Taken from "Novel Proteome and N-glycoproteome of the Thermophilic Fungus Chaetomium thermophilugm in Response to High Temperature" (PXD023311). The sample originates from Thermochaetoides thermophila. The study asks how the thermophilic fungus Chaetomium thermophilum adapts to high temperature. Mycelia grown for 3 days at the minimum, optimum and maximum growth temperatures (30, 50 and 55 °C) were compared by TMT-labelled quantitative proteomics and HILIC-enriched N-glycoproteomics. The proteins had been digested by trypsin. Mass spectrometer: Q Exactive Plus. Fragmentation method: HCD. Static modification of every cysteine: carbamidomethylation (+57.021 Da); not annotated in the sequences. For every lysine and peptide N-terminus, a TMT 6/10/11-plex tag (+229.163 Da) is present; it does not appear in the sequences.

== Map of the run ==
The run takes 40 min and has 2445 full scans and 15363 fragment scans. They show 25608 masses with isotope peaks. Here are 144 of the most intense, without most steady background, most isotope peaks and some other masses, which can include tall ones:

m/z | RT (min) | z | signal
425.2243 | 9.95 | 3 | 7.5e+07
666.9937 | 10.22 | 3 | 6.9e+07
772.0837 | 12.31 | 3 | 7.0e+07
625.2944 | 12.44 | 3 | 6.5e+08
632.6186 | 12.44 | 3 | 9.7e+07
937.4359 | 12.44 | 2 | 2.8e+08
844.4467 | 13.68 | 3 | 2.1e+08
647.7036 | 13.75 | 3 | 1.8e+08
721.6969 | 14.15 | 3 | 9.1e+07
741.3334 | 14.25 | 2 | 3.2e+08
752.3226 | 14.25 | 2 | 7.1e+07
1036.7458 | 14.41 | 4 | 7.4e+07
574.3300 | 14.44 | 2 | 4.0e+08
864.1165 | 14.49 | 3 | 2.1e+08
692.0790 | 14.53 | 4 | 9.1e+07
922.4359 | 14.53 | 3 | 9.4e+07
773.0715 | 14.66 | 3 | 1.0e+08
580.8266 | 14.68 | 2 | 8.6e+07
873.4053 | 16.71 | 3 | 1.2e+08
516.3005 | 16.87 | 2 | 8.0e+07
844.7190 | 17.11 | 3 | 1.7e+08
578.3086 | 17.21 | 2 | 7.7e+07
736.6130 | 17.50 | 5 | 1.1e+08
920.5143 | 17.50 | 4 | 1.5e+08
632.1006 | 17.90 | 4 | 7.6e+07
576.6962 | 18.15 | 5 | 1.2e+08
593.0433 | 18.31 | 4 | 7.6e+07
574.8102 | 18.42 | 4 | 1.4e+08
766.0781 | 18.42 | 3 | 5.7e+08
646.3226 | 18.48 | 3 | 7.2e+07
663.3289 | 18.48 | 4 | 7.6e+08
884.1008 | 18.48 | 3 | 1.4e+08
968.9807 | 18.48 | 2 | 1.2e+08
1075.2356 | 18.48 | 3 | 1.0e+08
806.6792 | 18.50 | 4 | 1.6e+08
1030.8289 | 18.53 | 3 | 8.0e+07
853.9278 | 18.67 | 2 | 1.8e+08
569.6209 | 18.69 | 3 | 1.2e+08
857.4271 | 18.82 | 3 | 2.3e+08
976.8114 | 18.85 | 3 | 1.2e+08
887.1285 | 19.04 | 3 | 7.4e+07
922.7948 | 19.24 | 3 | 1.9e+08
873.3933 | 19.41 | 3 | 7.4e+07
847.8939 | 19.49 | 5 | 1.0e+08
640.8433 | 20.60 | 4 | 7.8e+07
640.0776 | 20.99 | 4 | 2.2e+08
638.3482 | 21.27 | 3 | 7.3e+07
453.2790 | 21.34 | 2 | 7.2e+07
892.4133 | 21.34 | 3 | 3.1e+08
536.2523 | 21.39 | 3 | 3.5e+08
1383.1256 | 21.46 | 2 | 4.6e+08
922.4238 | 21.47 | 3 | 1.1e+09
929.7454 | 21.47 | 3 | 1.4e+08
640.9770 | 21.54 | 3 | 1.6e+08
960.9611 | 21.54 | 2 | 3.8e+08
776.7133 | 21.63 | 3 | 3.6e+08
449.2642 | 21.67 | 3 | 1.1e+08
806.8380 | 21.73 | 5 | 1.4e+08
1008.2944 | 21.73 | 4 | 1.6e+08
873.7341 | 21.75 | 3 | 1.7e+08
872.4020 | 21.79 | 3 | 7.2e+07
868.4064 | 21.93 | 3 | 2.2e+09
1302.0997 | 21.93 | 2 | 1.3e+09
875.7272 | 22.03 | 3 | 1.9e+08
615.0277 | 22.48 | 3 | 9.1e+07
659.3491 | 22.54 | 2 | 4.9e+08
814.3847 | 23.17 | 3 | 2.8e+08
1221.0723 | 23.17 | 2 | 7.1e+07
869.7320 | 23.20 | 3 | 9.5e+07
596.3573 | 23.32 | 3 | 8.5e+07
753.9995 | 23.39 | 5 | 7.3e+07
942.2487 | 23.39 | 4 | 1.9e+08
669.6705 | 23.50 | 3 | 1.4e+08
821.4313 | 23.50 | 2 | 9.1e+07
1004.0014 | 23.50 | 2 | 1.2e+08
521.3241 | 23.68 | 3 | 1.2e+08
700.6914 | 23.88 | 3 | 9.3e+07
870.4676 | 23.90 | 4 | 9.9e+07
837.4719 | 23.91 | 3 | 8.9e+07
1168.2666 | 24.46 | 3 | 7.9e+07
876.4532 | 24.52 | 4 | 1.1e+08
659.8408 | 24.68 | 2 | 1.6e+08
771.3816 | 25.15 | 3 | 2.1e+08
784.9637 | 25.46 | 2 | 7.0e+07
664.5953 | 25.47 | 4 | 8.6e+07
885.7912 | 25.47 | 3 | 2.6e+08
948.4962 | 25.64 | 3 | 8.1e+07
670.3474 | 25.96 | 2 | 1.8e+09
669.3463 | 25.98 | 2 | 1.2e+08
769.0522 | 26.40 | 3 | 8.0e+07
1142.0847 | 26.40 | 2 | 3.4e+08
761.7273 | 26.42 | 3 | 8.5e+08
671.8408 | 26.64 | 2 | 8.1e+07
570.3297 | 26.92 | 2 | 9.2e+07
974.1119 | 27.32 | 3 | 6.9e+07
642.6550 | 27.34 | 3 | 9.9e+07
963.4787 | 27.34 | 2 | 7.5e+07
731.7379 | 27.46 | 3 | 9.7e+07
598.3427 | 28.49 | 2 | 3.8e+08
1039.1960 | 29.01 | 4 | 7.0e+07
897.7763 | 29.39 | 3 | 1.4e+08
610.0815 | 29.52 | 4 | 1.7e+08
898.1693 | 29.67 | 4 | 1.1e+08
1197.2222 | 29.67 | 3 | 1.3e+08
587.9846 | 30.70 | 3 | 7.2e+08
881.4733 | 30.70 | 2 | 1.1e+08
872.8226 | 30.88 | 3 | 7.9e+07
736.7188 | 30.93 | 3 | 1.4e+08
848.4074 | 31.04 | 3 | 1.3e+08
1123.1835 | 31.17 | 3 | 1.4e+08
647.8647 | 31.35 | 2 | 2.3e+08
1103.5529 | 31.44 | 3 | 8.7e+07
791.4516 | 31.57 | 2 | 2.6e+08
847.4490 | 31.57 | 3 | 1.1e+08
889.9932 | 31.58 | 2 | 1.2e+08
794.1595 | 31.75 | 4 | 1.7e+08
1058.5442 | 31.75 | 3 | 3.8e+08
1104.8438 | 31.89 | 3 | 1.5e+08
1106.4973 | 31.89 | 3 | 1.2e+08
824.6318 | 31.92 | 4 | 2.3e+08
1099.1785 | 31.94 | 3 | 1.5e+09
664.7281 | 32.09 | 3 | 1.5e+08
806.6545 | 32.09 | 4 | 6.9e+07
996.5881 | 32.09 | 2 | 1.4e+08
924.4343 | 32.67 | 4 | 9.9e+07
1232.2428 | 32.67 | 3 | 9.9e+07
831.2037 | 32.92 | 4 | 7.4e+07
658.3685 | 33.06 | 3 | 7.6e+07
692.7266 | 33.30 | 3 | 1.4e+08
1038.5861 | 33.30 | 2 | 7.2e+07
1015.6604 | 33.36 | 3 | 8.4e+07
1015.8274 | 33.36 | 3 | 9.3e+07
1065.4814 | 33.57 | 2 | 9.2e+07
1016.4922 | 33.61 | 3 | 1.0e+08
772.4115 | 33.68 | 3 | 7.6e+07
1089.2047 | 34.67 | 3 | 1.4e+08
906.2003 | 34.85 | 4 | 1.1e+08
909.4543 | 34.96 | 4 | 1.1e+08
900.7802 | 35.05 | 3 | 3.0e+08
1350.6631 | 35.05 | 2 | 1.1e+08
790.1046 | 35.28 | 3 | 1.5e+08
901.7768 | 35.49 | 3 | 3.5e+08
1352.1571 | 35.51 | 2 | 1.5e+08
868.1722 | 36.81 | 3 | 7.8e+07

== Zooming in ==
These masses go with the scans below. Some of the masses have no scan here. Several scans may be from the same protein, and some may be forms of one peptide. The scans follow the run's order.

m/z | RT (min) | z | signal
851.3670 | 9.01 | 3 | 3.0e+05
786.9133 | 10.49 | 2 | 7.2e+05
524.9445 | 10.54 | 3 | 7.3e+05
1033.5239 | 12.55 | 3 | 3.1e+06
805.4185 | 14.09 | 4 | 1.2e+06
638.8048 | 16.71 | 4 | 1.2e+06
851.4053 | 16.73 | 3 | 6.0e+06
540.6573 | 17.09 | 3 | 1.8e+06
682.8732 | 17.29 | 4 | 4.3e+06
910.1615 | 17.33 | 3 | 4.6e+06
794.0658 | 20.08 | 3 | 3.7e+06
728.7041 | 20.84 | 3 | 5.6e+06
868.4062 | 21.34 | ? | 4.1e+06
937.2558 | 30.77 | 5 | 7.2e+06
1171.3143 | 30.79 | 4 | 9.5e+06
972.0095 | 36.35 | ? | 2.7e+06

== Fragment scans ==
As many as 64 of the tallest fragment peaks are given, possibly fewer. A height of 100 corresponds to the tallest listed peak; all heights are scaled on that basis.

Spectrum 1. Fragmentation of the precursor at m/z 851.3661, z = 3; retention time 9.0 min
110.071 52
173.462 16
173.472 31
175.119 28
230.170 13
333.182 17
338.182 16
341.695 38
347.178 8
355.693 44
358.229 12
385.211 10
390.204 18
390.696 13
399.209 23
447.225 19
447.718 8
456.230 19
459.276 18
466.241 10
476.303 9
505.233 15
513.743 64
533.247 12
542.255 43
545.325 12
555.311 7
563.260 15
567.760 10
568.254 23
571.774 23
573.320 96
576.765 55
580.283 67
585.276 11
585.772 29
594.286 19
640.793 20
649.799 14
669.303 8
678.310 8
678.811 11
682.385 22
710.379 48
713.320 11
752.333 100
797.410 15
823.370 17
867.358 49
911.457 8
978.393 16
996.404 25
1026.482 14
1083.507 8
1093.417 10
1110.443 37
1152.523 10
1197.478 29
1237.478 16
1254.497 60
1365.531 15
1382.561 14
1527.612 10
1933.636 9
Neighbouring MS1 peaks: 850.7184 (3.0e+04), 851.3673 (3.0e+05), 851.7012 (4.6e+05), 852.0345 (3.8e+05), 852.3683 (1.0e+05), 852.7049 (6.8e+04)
Ranked matches:
  QTNHSNDGSQGSNEDGDNQYR (prob. 0.99)
What each peak is: 110.071 is imm(H) | 175.119 is y1 | 230.170 is whole tag | 338.182 is y2 | 347.178 is b4-17(2+) | 355.693 is b4(2+) | 358.229 is b1 | 390.204 is b5-18(2+) | 390.696 is b5-17(2+) | 399.209 is b5(2+) | 447.225 is b6-18(2+) | 447.718 is b6-17(2+) | 456.230 is b6(2+) | 459.276 is b2 | 466.241 is y3 | 505.233 is b7-17(2+) | 513.743 is b7(2+) | 533.247 is b8-18(2+) | 542.255 is b8(2+) | 545.325 is a3 | 555.311 is b3-18 | 563.260 is y4-17 | 573.320 is b3 | 576.765 is b9-18(2+) | 580.283 is y4 | 585.772 is b9(2+) | 640.793 is b10-18(2+) | 649.799 is b10(2+) | 669.303 is b11-18(2+) | 678.310 is b11(2+) | 678.811 is b11(2+) isotope | 682.385 is a4 | 710.379 is b4 | 713.320 is b12-17(2+) | 752.333 is y6 | 797.410 is b5 | 867.358 is y7 | 911.457 is b6 | 978.393 is y8-18 | 996.404 is y8 | 1026.482 is b7 | 1083.507 is b8 | 1093.417 is y9-17 | 1110.443 is y9 | 1152.523 is b9-18 | 1197.478 is y10 | 1237.478 is y11-17 | 1254.497 is y11 | 1365.531 is y12-17 | 1382.561 is y12

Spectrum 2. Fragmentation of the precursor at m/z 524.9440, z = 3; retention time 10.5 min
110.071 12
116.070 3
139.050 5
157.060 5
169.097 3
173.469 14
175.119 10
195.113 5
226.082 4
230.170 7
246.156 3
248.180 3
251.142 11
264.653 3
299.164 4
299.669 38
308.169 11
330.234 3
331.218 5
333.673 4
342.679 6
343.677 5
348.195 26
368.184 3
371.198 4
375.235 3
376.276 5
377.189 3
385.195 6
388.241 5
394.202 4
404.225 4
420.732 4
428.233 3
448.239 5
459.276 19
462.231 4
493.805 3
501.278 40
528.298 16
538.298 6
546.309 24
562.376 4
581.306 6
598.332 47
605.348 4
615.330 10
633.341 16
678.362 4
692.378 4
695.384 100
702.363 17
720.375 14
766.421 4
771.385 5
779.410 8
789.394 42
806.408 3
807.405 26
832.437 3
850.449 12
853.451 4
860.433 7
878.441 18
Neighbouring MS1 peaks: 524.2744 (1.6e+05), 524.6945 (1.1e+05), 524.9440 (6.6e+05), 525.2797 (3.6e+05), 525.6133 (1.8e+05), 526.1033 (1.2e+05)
Ranked matches:
  TGASSSSAPPPGTAR (prob. 0.99)
What each peak is: 169.097 is int AP | 175.119 is y1 | 195.113 is int PP | 230.170 is whole tag | 246.156 is y2 | 251.142 is y5(2+) | 299.669 is y6(2+) | 331.218 is b1 | 348.195 is y7(2+) | 388.241 is b2 | 404.225 is y4 | 459.276 is b3 | 462.231 is y10-17(2+) | 501.278 is y5 | 528.298 is b4-18 | 546.309 is b4 | 581.306 is y6-17 | 598.332 is y6 | 605.348 is a5 | 615.330 is b5-18 | 633.341 is b5 | 678.362 is y7-17 | 692.378 is a6 | 695.384 is y7 | 702.363 is b6-18 | 720.375 is b6 | 766.421 is y8 | 779.410 is a7 | 789.394 is b7-18 | 807.405 is b7 | 850.449 is a8 | 853.451 is y9 | 860.433 is b8-18 | 878.441 is b8

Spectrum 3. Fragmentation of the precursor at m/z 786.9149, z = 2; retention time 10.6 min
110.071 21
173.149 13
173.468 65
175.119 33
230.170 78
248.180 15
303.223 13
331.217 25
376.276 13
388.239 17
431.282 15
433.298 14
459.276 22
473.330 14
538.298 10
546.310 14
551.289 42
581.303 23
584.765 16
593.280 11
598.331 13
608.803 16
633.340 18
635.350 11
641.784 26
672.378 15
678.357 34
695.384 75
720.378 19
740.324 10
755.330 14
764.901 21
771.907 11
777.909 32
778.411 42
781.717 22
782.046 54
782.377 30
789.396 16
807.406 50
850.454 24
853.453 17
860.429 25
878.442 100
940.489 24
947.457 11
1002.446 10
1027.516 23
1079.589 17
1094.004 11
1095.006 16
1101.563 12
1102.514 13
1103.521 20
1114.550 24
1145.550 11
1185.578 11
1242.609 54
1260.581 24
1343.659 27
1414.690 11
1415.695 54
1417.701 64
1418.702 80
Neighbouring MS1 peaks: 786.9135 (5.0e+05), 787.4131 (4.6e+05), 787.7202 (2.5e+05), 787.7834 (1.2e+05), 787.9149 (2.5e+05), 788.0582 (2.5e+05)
The same neutral mass as scan 2, at another charge and at about the same time. The peaks in common include that scan's b5, b6, b7, b8, y1, y6, y7 and y9.
Ranked matches:
  TGASSSSAPPPGTAR (prob. 0.99)
What each peak is: 175.119 is y1 | 230.170 is whole tag | 303.223 is a1 | 331.217 is b1 | 388.239 is b2 | 431.282 is a3 | 459.276 is b3 | 546.310 is b4 | 581.303 is y6-17 | 598.331 is y6 | 633.340 is b5 | 678.357 is y7-17 | 695.384 is y7 | 720.378 is b6 | 777.909 is precursor-18(2+) | 778.411 is precursor-18(2+) isotope | 789.396 is b7-18 | 807.406 is b7 | 853.453 is y9 | 860.429 is b8-18 | 878.442 is b8 | 940.489 is y10 | 1027.516 is y11 | 1114.550 is y12 | 1185.578 is y13 | 1242.609 is y14

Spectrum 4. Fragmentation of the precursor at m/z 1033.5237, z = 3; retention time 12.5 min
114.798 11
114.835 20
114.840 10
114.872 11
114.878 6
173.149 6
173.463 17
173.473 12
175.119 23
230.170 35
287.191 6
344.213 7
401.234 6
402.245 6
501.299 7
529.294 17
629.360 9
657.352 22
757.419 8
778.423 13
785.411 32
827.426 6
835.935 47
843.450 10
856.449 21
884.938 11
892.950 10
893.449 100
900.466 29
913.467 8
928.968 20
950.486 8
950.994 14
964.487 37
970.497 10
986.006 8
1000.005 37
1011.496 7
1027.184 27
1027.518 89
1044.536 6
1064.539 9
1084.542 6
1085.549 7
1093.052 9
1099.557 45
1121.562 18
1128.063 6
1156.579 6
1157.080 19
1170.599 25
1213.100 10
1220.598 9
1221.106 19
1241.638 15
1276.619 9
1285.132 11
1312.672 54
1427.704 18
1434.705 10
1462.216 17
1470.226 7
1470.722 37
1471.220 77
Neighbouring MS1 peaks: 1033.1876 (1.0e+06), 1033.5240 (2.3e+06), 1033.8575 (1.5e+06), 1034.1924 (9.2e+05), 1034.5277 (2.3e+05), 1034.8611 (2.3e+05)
Ranked matches:
  GGGQQQAGGGGGGKDDAAAAQGGQQQNLR via the M+1 peak (prob. 0.99)
What each peak is: 175.119 is y1 | 230.170 is whole tag | 287.191 is b1 | 344.213 is b2 | 401.234 is b3 | 402.245 is y3 | 501.299 is a4 | 529.294 is b4 | 629.360 is a5 | 657.352 is b5 | 757.419 is a6 | 778.423 is b14(2+) | 785.411 is b6 | 827.426 is b15-17(2+) | 835.935 is b15(2+) | 843.450 is y7 | 856.449 is b7 | 884.938 is b16-17(2+) | 893.449 is b16(2+) | 900.466 is y8 | 913.467 is b8 | 928.968 is b17(2+) | 964.487 is b18(2+) | 970.497 is b9 | 1000.005 is b19(2+) | 1011.496 is y9-17 | 1027.184 is precursor-18(3+) | 1027.518 is b10 | 1064.539 is y20(2+) | 1084.542 is b11 | 1085.549 is b11 isotope | 1093.052 is y21(2+) | 1099.557 is y10 | 1121.562 is y22(2+) | 1128.063 is b22(2+) | 1156.579 is b23(2+) | 1157.080 is y23(2+) | 1170.599 is y11 | 1220.598 is b24(2+) | 1221.106 is y24(2+) | 1241.638 is y12 | 1276.619 is y25-17(2+) | 1285.132 is y25(2+) | 1312.672 is y13 | 1427.704 is y14 | 1462.216 is b28(2+)

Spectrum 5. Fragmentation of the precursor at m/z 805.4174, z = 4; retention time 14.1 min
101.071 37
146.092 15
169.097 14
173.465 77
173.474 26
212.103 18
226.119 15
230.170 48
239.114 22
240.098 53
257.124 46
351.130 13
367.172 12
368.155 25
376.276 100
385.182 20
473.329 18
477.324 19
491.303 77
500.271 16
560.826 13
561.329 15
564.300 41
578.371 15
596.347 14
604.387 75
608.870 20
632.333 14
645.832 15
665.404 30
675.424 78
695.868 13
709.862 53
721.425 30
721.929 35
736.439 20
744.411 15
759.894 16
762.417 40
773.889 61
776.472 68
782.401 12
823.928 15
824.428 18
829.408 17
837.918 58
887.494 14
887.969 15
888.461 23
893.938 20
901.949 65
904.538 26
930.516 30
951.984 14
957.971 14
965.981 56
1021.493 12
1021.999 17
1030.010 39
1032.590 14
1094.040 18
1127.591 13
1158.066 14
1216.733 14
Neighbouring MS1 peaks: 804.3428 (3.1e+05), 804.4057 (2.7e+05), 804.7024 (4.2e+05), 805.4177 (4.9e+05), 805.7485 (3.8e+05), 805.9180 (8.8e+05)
Ranked matches:
  RGYHQQQYQQQQQQQQQTALDK (prob. 0.99)
What each peak is: 101.071 is imm(Q) | 230.170 is whole tag | 257.124 is int QQ | 376.276 is y1 | 385.182 is int QQQ | 491.303 is y2 | 500.271 is b6(2+) | 564.300 is b7(2+) | 604.387 is y3 | 645.832 is b8(2+) | 675.424 is y4 | 709.862 is b9(2+) | 773.889 is b10(2+) | 776.472 is y5 | 829.408 is b11-17(2+) | 837.918 is b11(2+) | 901.949 is b12(2+) | 904.538 is y6 | 965.981 is b13(2+) | 1021.493 is b14-17(2+) | 1021.999 is b14-17(2+) isotope | 1030.010 is b14(2+) | 1032.590 is y7 | 1094.040 is b15(2+) | 1127.591 is b7 | 1158.066 is b16(2+)

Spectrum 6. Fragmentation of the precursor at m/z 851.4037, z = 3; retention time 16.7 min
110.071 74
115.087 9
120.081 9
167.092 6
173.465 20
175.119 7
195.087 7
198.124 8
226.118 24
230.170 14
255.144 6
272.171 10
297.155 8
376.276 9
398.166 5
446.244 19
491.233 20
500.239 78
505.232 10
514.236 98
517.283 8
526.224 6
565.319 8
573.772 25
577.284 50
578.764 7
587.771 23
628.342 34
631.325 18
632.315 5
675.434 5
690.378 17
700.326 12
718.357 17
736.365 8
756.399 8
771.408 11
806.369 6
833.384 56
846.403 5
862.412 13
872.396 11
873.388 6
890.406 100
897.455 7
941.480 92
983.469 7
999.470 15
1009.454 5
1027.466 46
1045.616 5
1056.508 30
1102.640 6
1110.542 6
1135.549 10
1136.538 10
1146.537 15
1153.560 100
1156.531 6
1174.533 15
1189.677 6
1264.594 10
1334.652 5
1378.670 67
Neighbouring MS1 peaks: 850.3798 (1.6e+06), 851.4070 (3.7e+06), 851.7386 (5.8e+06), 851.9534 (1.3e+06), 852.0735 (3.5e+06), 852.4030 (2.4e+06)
Ranked matches:
  TDANSN(deam)GHFPQPN(deam)GQQPTGTPR (prob. 0.99)
What each peak is: 110.071 is imm(H) | 120.081 is imm(F) | 167.092 is int GH-28 | 175.119 is y1 | 195.087 is int GH | 198.124 is int PQ-28 | 226.118 is int PQ | 230.170 is whole tag | 255.144 is y2-17 | 272.171 is y2 | 398.166 is int QPN(deam)G | 446.244 is b2 | 505.232 is b8-18(2+) | 514.236 is b8(2+) | 517.283 is b3 | 526.224 is int PN(deam)GQQ | 577.284 is y11(2+) | 578.764 is b9-18(2+) | 587.771 is b9(2+) | 628.342 is y6 | 631.325 is b4 | 700.326 is b11(2+) | 718.357 is b5 | 756.399 is y7 | 806.369 is b13(2+) | 833.384 is b6 | 862.412 is a7 | 872.396 is b7-18 | 890.406 is b7 | 941.480 is y9 | 999.470 is a8 | 1009.454 is b8-18 | 1027.466 is b8 | 1056.508 is y10 | 1135.549 is y11-18 | 1136.538 is y11-17 | 1146.537 is a9 | 1153.560 is y11 | 1156.531 is b9-18 | 1174.533 is b9 | 1264.594 is y12-17 | 1378.670 is y13

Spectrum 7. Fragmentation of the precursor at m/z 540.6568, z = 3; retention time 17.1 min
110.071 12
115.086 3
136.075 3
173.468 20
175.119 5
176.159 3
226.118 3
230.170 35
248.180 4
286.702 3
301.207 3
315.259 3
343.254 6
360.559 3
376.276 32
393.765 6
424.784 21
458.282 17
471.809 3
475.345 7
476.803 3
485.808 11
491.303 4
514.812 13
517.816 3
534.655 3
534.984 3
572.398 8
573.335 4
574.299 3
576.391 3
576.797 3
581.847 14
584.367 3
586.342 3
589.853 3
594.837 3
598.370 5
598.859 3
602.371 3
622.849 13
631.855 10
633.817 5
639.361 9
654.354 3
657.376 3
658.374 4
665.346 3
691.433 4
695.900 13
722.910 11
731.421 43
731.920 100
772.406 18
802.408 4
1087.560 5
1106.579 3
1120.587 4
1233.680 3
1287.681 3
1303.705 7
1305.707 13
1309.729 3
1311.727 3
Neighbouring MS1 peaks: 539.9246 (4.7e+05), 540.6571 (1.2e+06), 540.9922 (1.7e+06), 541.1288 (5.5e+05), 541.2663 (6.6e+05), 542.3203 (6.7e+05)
Ranked matches:
  LDQADKDK (prob. 0.99)
What each peak is: 230.170 is whole tag | 315.259 is a1 | 343.254 is b1 | 376.276 is y1 | 424.784 is y3(2+) | 458.282 is b2 | 491.303 is y2 | 517.816 is y5(2+) | 534.655 is precursor-18(3+) | 534.984 is precursor-17(3+) | 573.335 is y6-17(2+) | 581.847 is y6(2+) | 586.342 is b3 | 622.849 is b7(2+) | 639.361 is y7(2+) | 657.376 is b4 | 772.406 is b5

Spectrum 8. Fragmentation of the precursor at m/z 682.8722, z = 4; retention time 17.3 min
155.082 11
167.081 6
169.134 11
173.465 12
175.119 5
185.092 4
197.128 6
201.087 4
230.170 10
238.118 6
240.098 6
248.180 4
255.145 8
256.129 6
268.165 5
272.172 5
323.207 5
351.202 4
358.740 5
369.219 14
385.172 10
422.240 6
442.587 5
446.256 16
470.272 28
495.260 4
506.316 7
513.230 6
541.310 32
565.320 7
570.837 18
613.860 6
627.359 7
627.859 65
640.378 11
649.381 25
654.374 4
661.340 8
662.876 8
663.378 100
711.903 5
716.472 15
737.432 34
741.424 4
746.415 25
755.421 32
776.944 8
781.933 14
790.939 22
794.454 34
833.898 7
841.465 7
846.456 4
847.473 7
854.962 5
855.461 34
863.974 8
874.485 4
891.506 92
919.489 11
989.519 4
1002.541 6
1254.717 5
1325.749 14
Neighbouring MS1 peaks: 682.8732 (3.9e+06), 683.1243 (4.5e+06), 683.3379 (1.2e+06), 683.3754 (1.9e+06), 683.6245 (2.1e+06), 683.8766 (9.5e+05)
Ranked matches:
  EKPPTENAPSAEQPGPVAPTPR (prob. 0.99)
What each peak is: 155.082 is int PG | 167.081 is int PS-18 | 169.134 is int PV-28 | 175.119 is y1 | 185.092 is int PS | 197.128 is int PV | 201.087 is int AE | 230.170 is whole tag | 238.118 is int APS-18 | 255.145 is y2-17 | 256.129 is int APS | 268.165 is int PVA | 272.172 is y2 | 351.202 is int PGPV | 358.740 is b2(2+) | 369.219 is y7(2+) | 385.172 is int PSAE | 422.240 is int PGPVA | 446.256 is y9(2+) | 470.272 is y4 | 506.316 is b5(2+) | 513.230 is int PTENA | 541.310 is y5 | 570.837 is b6(2+) | 627.859 is b7(2+) | 640.378 is y6 | 654.374 is b8-18(2+) | 663.378 is b8(2+) | 711.903 is b9(2+) | 716.472 is b2 | 737.432 is y7 | 746.415 is b10-18(2+) | 755.421 is b10(2+) | 781.933 is b11-18(2+) | 790.939 is b11(2+) | 794.454 is y8 | 846.456 is b12-18(2+) | 855.461 is b12(2+) | 874.485 is y9-17 | 891.506 is y9 | 919.489 is b13(2+) | 1002.541 is y10-17 | 1254.717 is b7 | 1325.749 is b8

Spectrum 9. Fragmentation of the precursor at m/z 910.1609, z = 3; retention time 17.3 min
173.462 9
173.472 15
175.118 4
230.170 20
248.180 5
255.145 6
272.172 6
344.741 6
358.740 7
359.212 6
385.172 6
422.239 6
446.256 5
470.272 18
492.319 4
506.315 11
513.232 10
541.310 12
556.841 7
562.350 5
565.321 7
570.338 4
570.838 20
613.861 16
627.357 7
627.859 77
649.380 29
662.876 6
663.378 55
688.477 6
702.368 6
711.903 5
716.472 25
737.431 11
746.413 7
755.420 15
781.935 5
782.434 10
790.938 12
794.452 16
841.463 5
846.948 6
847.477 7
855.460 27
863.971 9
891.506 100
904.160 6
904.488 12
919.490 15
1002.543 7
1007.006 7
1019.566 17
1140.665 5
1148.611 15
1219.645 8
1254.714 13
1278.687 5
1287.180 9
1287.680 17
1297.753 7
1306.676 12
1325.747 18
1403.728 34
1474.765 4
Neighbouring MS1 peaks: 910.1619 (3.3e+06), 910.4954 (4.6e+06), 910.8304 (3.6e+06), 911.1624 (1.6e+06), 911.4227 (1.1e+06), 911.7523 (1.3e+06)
Same neutral mass as scan 8, at another charge and at about the same time. Shared peaks include scan 8's y1, y2, y4, y5, y7, y8, y9 and y9(2+).
Ranked matches:
  EKPPTENAPSAEQPGPVAPTPR (prob. 0.99)
What each peak is: 175.118 is y1 | 230.170 is whole tag | 255.145 is y2-17 | 272.172 is y2 | 358.740 is b2(2+) | 359.212 is b1 | 385.172 is int PSAE | 422.239 is int PGPVA | 446.256 is y9(2+) | 470.272 is y4 | 506.315 is b5(2+) | 513.232 is int PTENA | 541.310 is y5 | 570.838 is b6(2+) | 627.859 is b7(2+) | 663.378 is b8(2+) | 688.477 is a2 | 702.368 is y14(2+) | 711.903 is b9(2+) | 716.472 is b2 | 737.431 is y7 | 746.413 is b10-18(2+) | 755.420 is b10(2+) | 781.935 is b11-18(2+) | 790.938 is b11(2+) | 794.452 is y8 | 846.948 is b12-17(2+) | 855.460 is b12(2+) | 891.506 is y9 | 904.160 is precursor-18(3+) | 904.488 is precursor-17(3+) | 919.490 is b13(2+) | 1002.543 is y10-17 | 1007.006 is y20(2+) | 1019.566 is y10 | 1140.665 is b6 | 1148.611 is y11 | 1219.645 is y12 | 1254.714 is b7 | 1297.753 is a8 | 1306.676 is y13 | 1325.747 is b8 | 1403.728 is y14 | 1474.765 is y15

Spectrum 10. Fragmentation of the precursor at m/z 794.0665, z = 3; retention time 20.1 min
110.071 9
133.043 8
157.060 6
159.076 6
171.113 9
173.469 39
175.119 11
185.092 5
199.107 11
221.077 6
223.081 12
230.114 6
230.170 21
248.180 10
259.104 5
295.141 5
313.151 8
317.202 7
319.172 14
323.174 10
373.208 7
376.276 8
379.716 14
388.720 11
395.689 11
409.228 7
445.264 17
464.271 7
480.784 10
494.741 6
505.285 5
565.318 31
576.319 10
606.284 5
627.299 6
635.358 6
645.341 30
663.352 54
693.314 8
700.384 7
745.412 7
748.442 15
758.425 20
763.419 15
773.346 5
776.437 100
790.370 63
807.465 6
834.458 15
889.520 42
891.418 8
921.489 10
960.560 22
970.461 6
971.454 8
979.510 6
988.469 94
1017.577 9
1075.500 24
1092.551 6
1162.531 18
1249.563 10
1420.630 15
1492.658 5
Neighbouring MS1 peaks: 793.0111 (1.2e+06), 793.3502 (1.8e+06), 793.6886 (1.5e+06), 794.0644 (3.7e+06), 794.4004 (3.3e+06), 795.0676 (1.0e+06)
Ranked matches:
  SSTASLIAGGGSSSPTPSTGEGSR (prob. 0.99)
What each peak is: 159.076 is int AS | 171.113 is int PT-28 | 175.119 is y1 | 185.092 is int SP | 199.107 is int PT | 230.170 is whole tag | 259.104 is int GGGS | 317.202 is b1 | 319.172 is y3 | 373.208 is int TASL | 395.689 is y8(2+) | 494.741 is y10(2+) | 505.285 is b3 | 576.319 is b4 | 606.284 is y6 | 635.358 is a5 | 645.341 is b5-18 | 663.352 is b5 | 693.314 is y7 | 748.442 is a6 | 758.425 is b6-18 | 773.346 is y8-17 | 776.437 is b6 | 790.370 is y8 | 889.520 is b7 | 891.418 is y9 | 960.560 is b8 | 970.461 is y10-18 | 988.469 is y10 | 1017.577 is b9 | 1075.500 is y11 | 1162.531 is y12 | 1249.563 is y13 | 1420.630 is y16

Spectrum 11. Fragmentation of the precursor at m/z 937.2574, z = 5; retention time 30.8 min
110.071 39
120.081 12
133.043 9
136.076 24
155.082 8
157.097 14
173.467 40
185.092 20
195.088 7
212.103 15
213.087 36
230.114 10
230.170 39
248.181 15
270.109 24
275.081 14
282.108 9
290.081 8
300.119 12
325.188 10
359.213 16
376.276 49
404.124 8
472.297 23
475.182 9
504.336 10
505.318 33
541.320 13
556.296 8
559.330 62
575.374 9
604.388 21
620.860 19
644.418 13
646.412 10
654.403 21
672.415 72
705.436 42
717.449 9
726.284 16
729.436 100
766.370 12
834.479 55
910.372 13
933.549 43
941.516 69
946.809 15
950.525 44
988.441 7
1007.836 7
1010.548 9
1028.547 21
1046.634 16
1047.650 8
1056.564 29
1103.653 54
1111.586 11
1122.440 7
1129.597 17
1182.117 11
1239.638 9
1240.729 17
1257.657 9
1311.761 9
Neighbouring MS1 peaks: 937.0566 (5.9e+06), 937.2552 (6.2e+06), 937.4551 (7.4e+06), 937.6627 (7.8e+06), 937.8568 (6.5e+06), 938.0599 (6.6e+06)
Ranked matches:
  ELSLGPDSTQNCEPSPDFN(deam)GGHPDPNLTYAHGLVETVEK via the M+1 peak (prob. 0.85)
What each peak is: 110.071 is imm(H) | 120.081 is imm(F) | 133.043 is imm(C(cam)) | 136.076 is imm(Y) | 155.082 is int GP | 157.097 is int PS-28 | 185.092 is int PS | 195.088 is int GH | 212.103 is int PN | 213.087 is int PD | 230.114 is int TQ | 230.170 is whole tag | 270.109 is int GPD | 275.081 is int NC | 282.108 is int PDS-18 | 290.081 is int CE | 300.119 is int PDS | 325.188 is int PNL | 359.213 is b1 | 376.276 is y1 | 404.124 is int NCE | 472.297 is b2 | 475.182 is int PDFN(deam) | 505.318 is y2 | 541.320 is b3-18 | 559.330 is b3 | 604.388 is y3 | 620.860 is y9(2+) | 644.418 is a4 | 654.403 is b4-18 | 672.415 is b4 | 705.436 is y4 | 729.436 is b5 | 834.479 is y5 | 933.549 is y6 | 941.516 is b7 | 950.525 is y15(2+) | 1007.836 is y26(3+) | 1028.547 is b8 | 1046.634 is y7 | 1056.564 is y17(2+) | 1103.653 is y8 | 1111.586 is b9-18 | 1129.597 is b9 | 1182.117 is y20(2+) | 1239.638 is y21(2+) | 1257.657 is b10 | 1311.761 is y10

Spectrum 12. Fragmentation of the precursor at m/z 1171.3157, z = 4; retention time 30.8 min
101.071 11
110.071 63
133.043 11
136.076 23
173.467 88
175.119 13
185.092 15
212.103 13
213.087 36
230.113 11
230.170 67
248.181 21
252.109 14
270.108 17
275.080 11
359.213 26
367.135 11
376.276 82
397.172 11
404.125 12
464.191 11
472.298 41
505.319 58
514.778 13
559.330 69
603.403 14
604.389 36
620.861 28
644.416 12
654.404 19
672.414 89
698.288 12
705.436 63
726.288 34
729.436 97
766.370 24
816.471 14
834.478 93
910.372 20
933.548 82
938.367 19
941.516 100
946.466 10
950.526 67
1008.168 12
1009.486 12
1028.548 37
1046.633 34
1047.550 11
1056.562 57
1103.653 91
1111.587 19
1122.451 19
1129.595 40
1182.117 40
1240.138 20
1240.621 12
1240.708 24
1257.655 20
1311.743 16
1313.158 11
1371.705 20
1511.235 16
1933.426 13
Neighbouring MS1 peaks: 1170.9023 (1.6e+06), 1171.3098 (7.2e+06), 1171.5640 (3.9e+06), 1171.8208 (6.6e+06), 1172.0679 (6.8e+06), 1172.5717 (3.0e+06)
Ranked matches:
  ELSLGPDSTQNCEPSPDFN(deam)GGHPDPNLTYAHGLVETVEK via the M+1 peak (prob. 0.90)
What each peak is: 101.071 is imm(Q) | 110.071 is imm(H) | 133.043 is imm(C(cam)) | 136.076 is imm(Y) | 185.092 is int PS | 212.103 is int PN | 213.087 is int PD | 230.113 is int TQ | 230.170 is whole tag | 252.109 is int GGH | 270.108 is int GPD | 275.080 is int NC | 359.213 is b1 | 367.135 is int N(deam)GGH | 376.276 is y1 | 397.172 is int PSPD | 404.125 is int NCE | 472.298 is b2 | 505.319 is y2 | 559.330 is b3 | 604.389 is y3 | 620.861 is y9(2+) | 644.416 is a4 | 654.404 is b4-18 | 672.414 is b4 | 705.436 is y4 | 729.436 is b5 | 816.471 is y5-18 | 834.478 is y5 | 933.548 is y6 | 941.516 is b7 | 946.466 is y24(3+) | 950.526 is y15(2+) | 1028.548 is b8 | 1046.633 is y7 | 1047.550 is y17-18(2+) | 1056.562 is y17(2+) | 1103.653 is y8 | 1111.587 is b9-18 | 1129.595 is b9 | 1182.117 is y20(2+) | 1240.621 is b10-17 | 1240.708 is y9 | 1257.655 is b10 | 1311.743 is y10 | 1313.158 is y22(2+) | 1371.705 is b11 | 1511.235 is y26(2+)

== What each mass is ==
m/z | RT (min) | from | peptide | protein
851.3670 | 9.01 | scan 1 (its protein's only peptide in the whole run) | QTNHSNDGSQGSNEDGDNQYR | GTPase-activating protein (GAP)-like protein (G0SHS0) (rests on one peptide)
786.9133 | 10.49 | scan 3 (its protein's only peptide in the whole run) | TGASSSSAPPPGTAR | Splicing factor Cactin (G0SI28) (rests on one peptide)
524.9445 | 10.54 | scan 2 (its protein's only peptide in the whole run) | TGASSSSAPPPGTAR | Splicing factor Cactin (G0SI28) (rests on one peptide)
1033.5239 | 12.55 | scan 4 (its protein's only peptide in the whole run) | GGGQQQAGGGGGGKDDAAAAQGGQQQNLR via the M+1 peak | Putative UPF0507 protein (G0SDX1) (rests on one peptide)
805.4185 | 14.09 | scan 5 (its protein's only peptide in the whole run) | RGYHQQQYQQQQQQQQQTALDK | Polyphosphoinositide phosphatase-like protein (G0S632) (rests on one peptide)
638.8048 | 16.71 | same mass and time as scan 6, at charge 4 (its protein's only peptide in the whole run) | TDANSN(deam)GHFPQPN(deam)GQQPTGTPR | C2H2-type domain-containing protein (G0SBQ9) (rests on one peptide)
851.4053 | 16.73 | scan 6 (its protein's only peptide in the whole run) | TDANSN(deam)GHFPQPN(deam)GQQPTGTPR | C2H2-type domain-containing protein (G0SBQ9) (rests on one peptide)
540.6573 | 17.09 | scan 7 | LDQADKDK | Heat shock protein 70-like protein (G0RYP6)
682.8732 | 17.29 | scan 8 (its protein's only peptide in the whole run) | EKPPTENAPSAEQPGPVAPTPR | Uncharacterized protein (G0S452) (rests on one peptide)
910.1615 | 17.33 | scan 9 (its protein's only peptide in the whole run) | EKPPTENAPSAEQPGPVAPTPR | Uncharacterized protein (G0S452) (rests on one peptide)
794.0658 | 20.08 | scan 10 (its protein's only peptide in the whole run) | SSTASLIAGGGSSSPTPSTGEGSR | Putative UPF0507 protein (G0SDX1) (rests on one peptide)
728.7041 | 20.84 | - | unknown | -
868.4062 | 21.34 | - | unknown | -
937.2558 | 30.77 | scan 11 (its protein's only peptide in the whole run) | ELSLGPDSTQNCEPSPDFN(deam)GGHPDPNLTYAHGLVETVEK via the M+1 peak | Phosphoglucomutase (G0S0K2) (rests on one peptide)
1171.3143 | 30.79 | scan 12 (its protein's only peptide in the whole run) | ELSLGPDSTQNCEPSPDFN(deam)GGHPDPNLTYAHGLVETVEK via the M+1 peak | Phosphoglucomutase (G0S0K2) (rests on one peptide)
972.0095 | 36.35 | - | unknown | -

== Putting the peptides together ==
- Scans 4 and 10: 2 peptides of Putative UPF0507 protein (CTHT_0053300, G0SDX1, Chaetomium thermophilum). These scans cover residues 71-99 and 1242-1265 of its 1446 residues.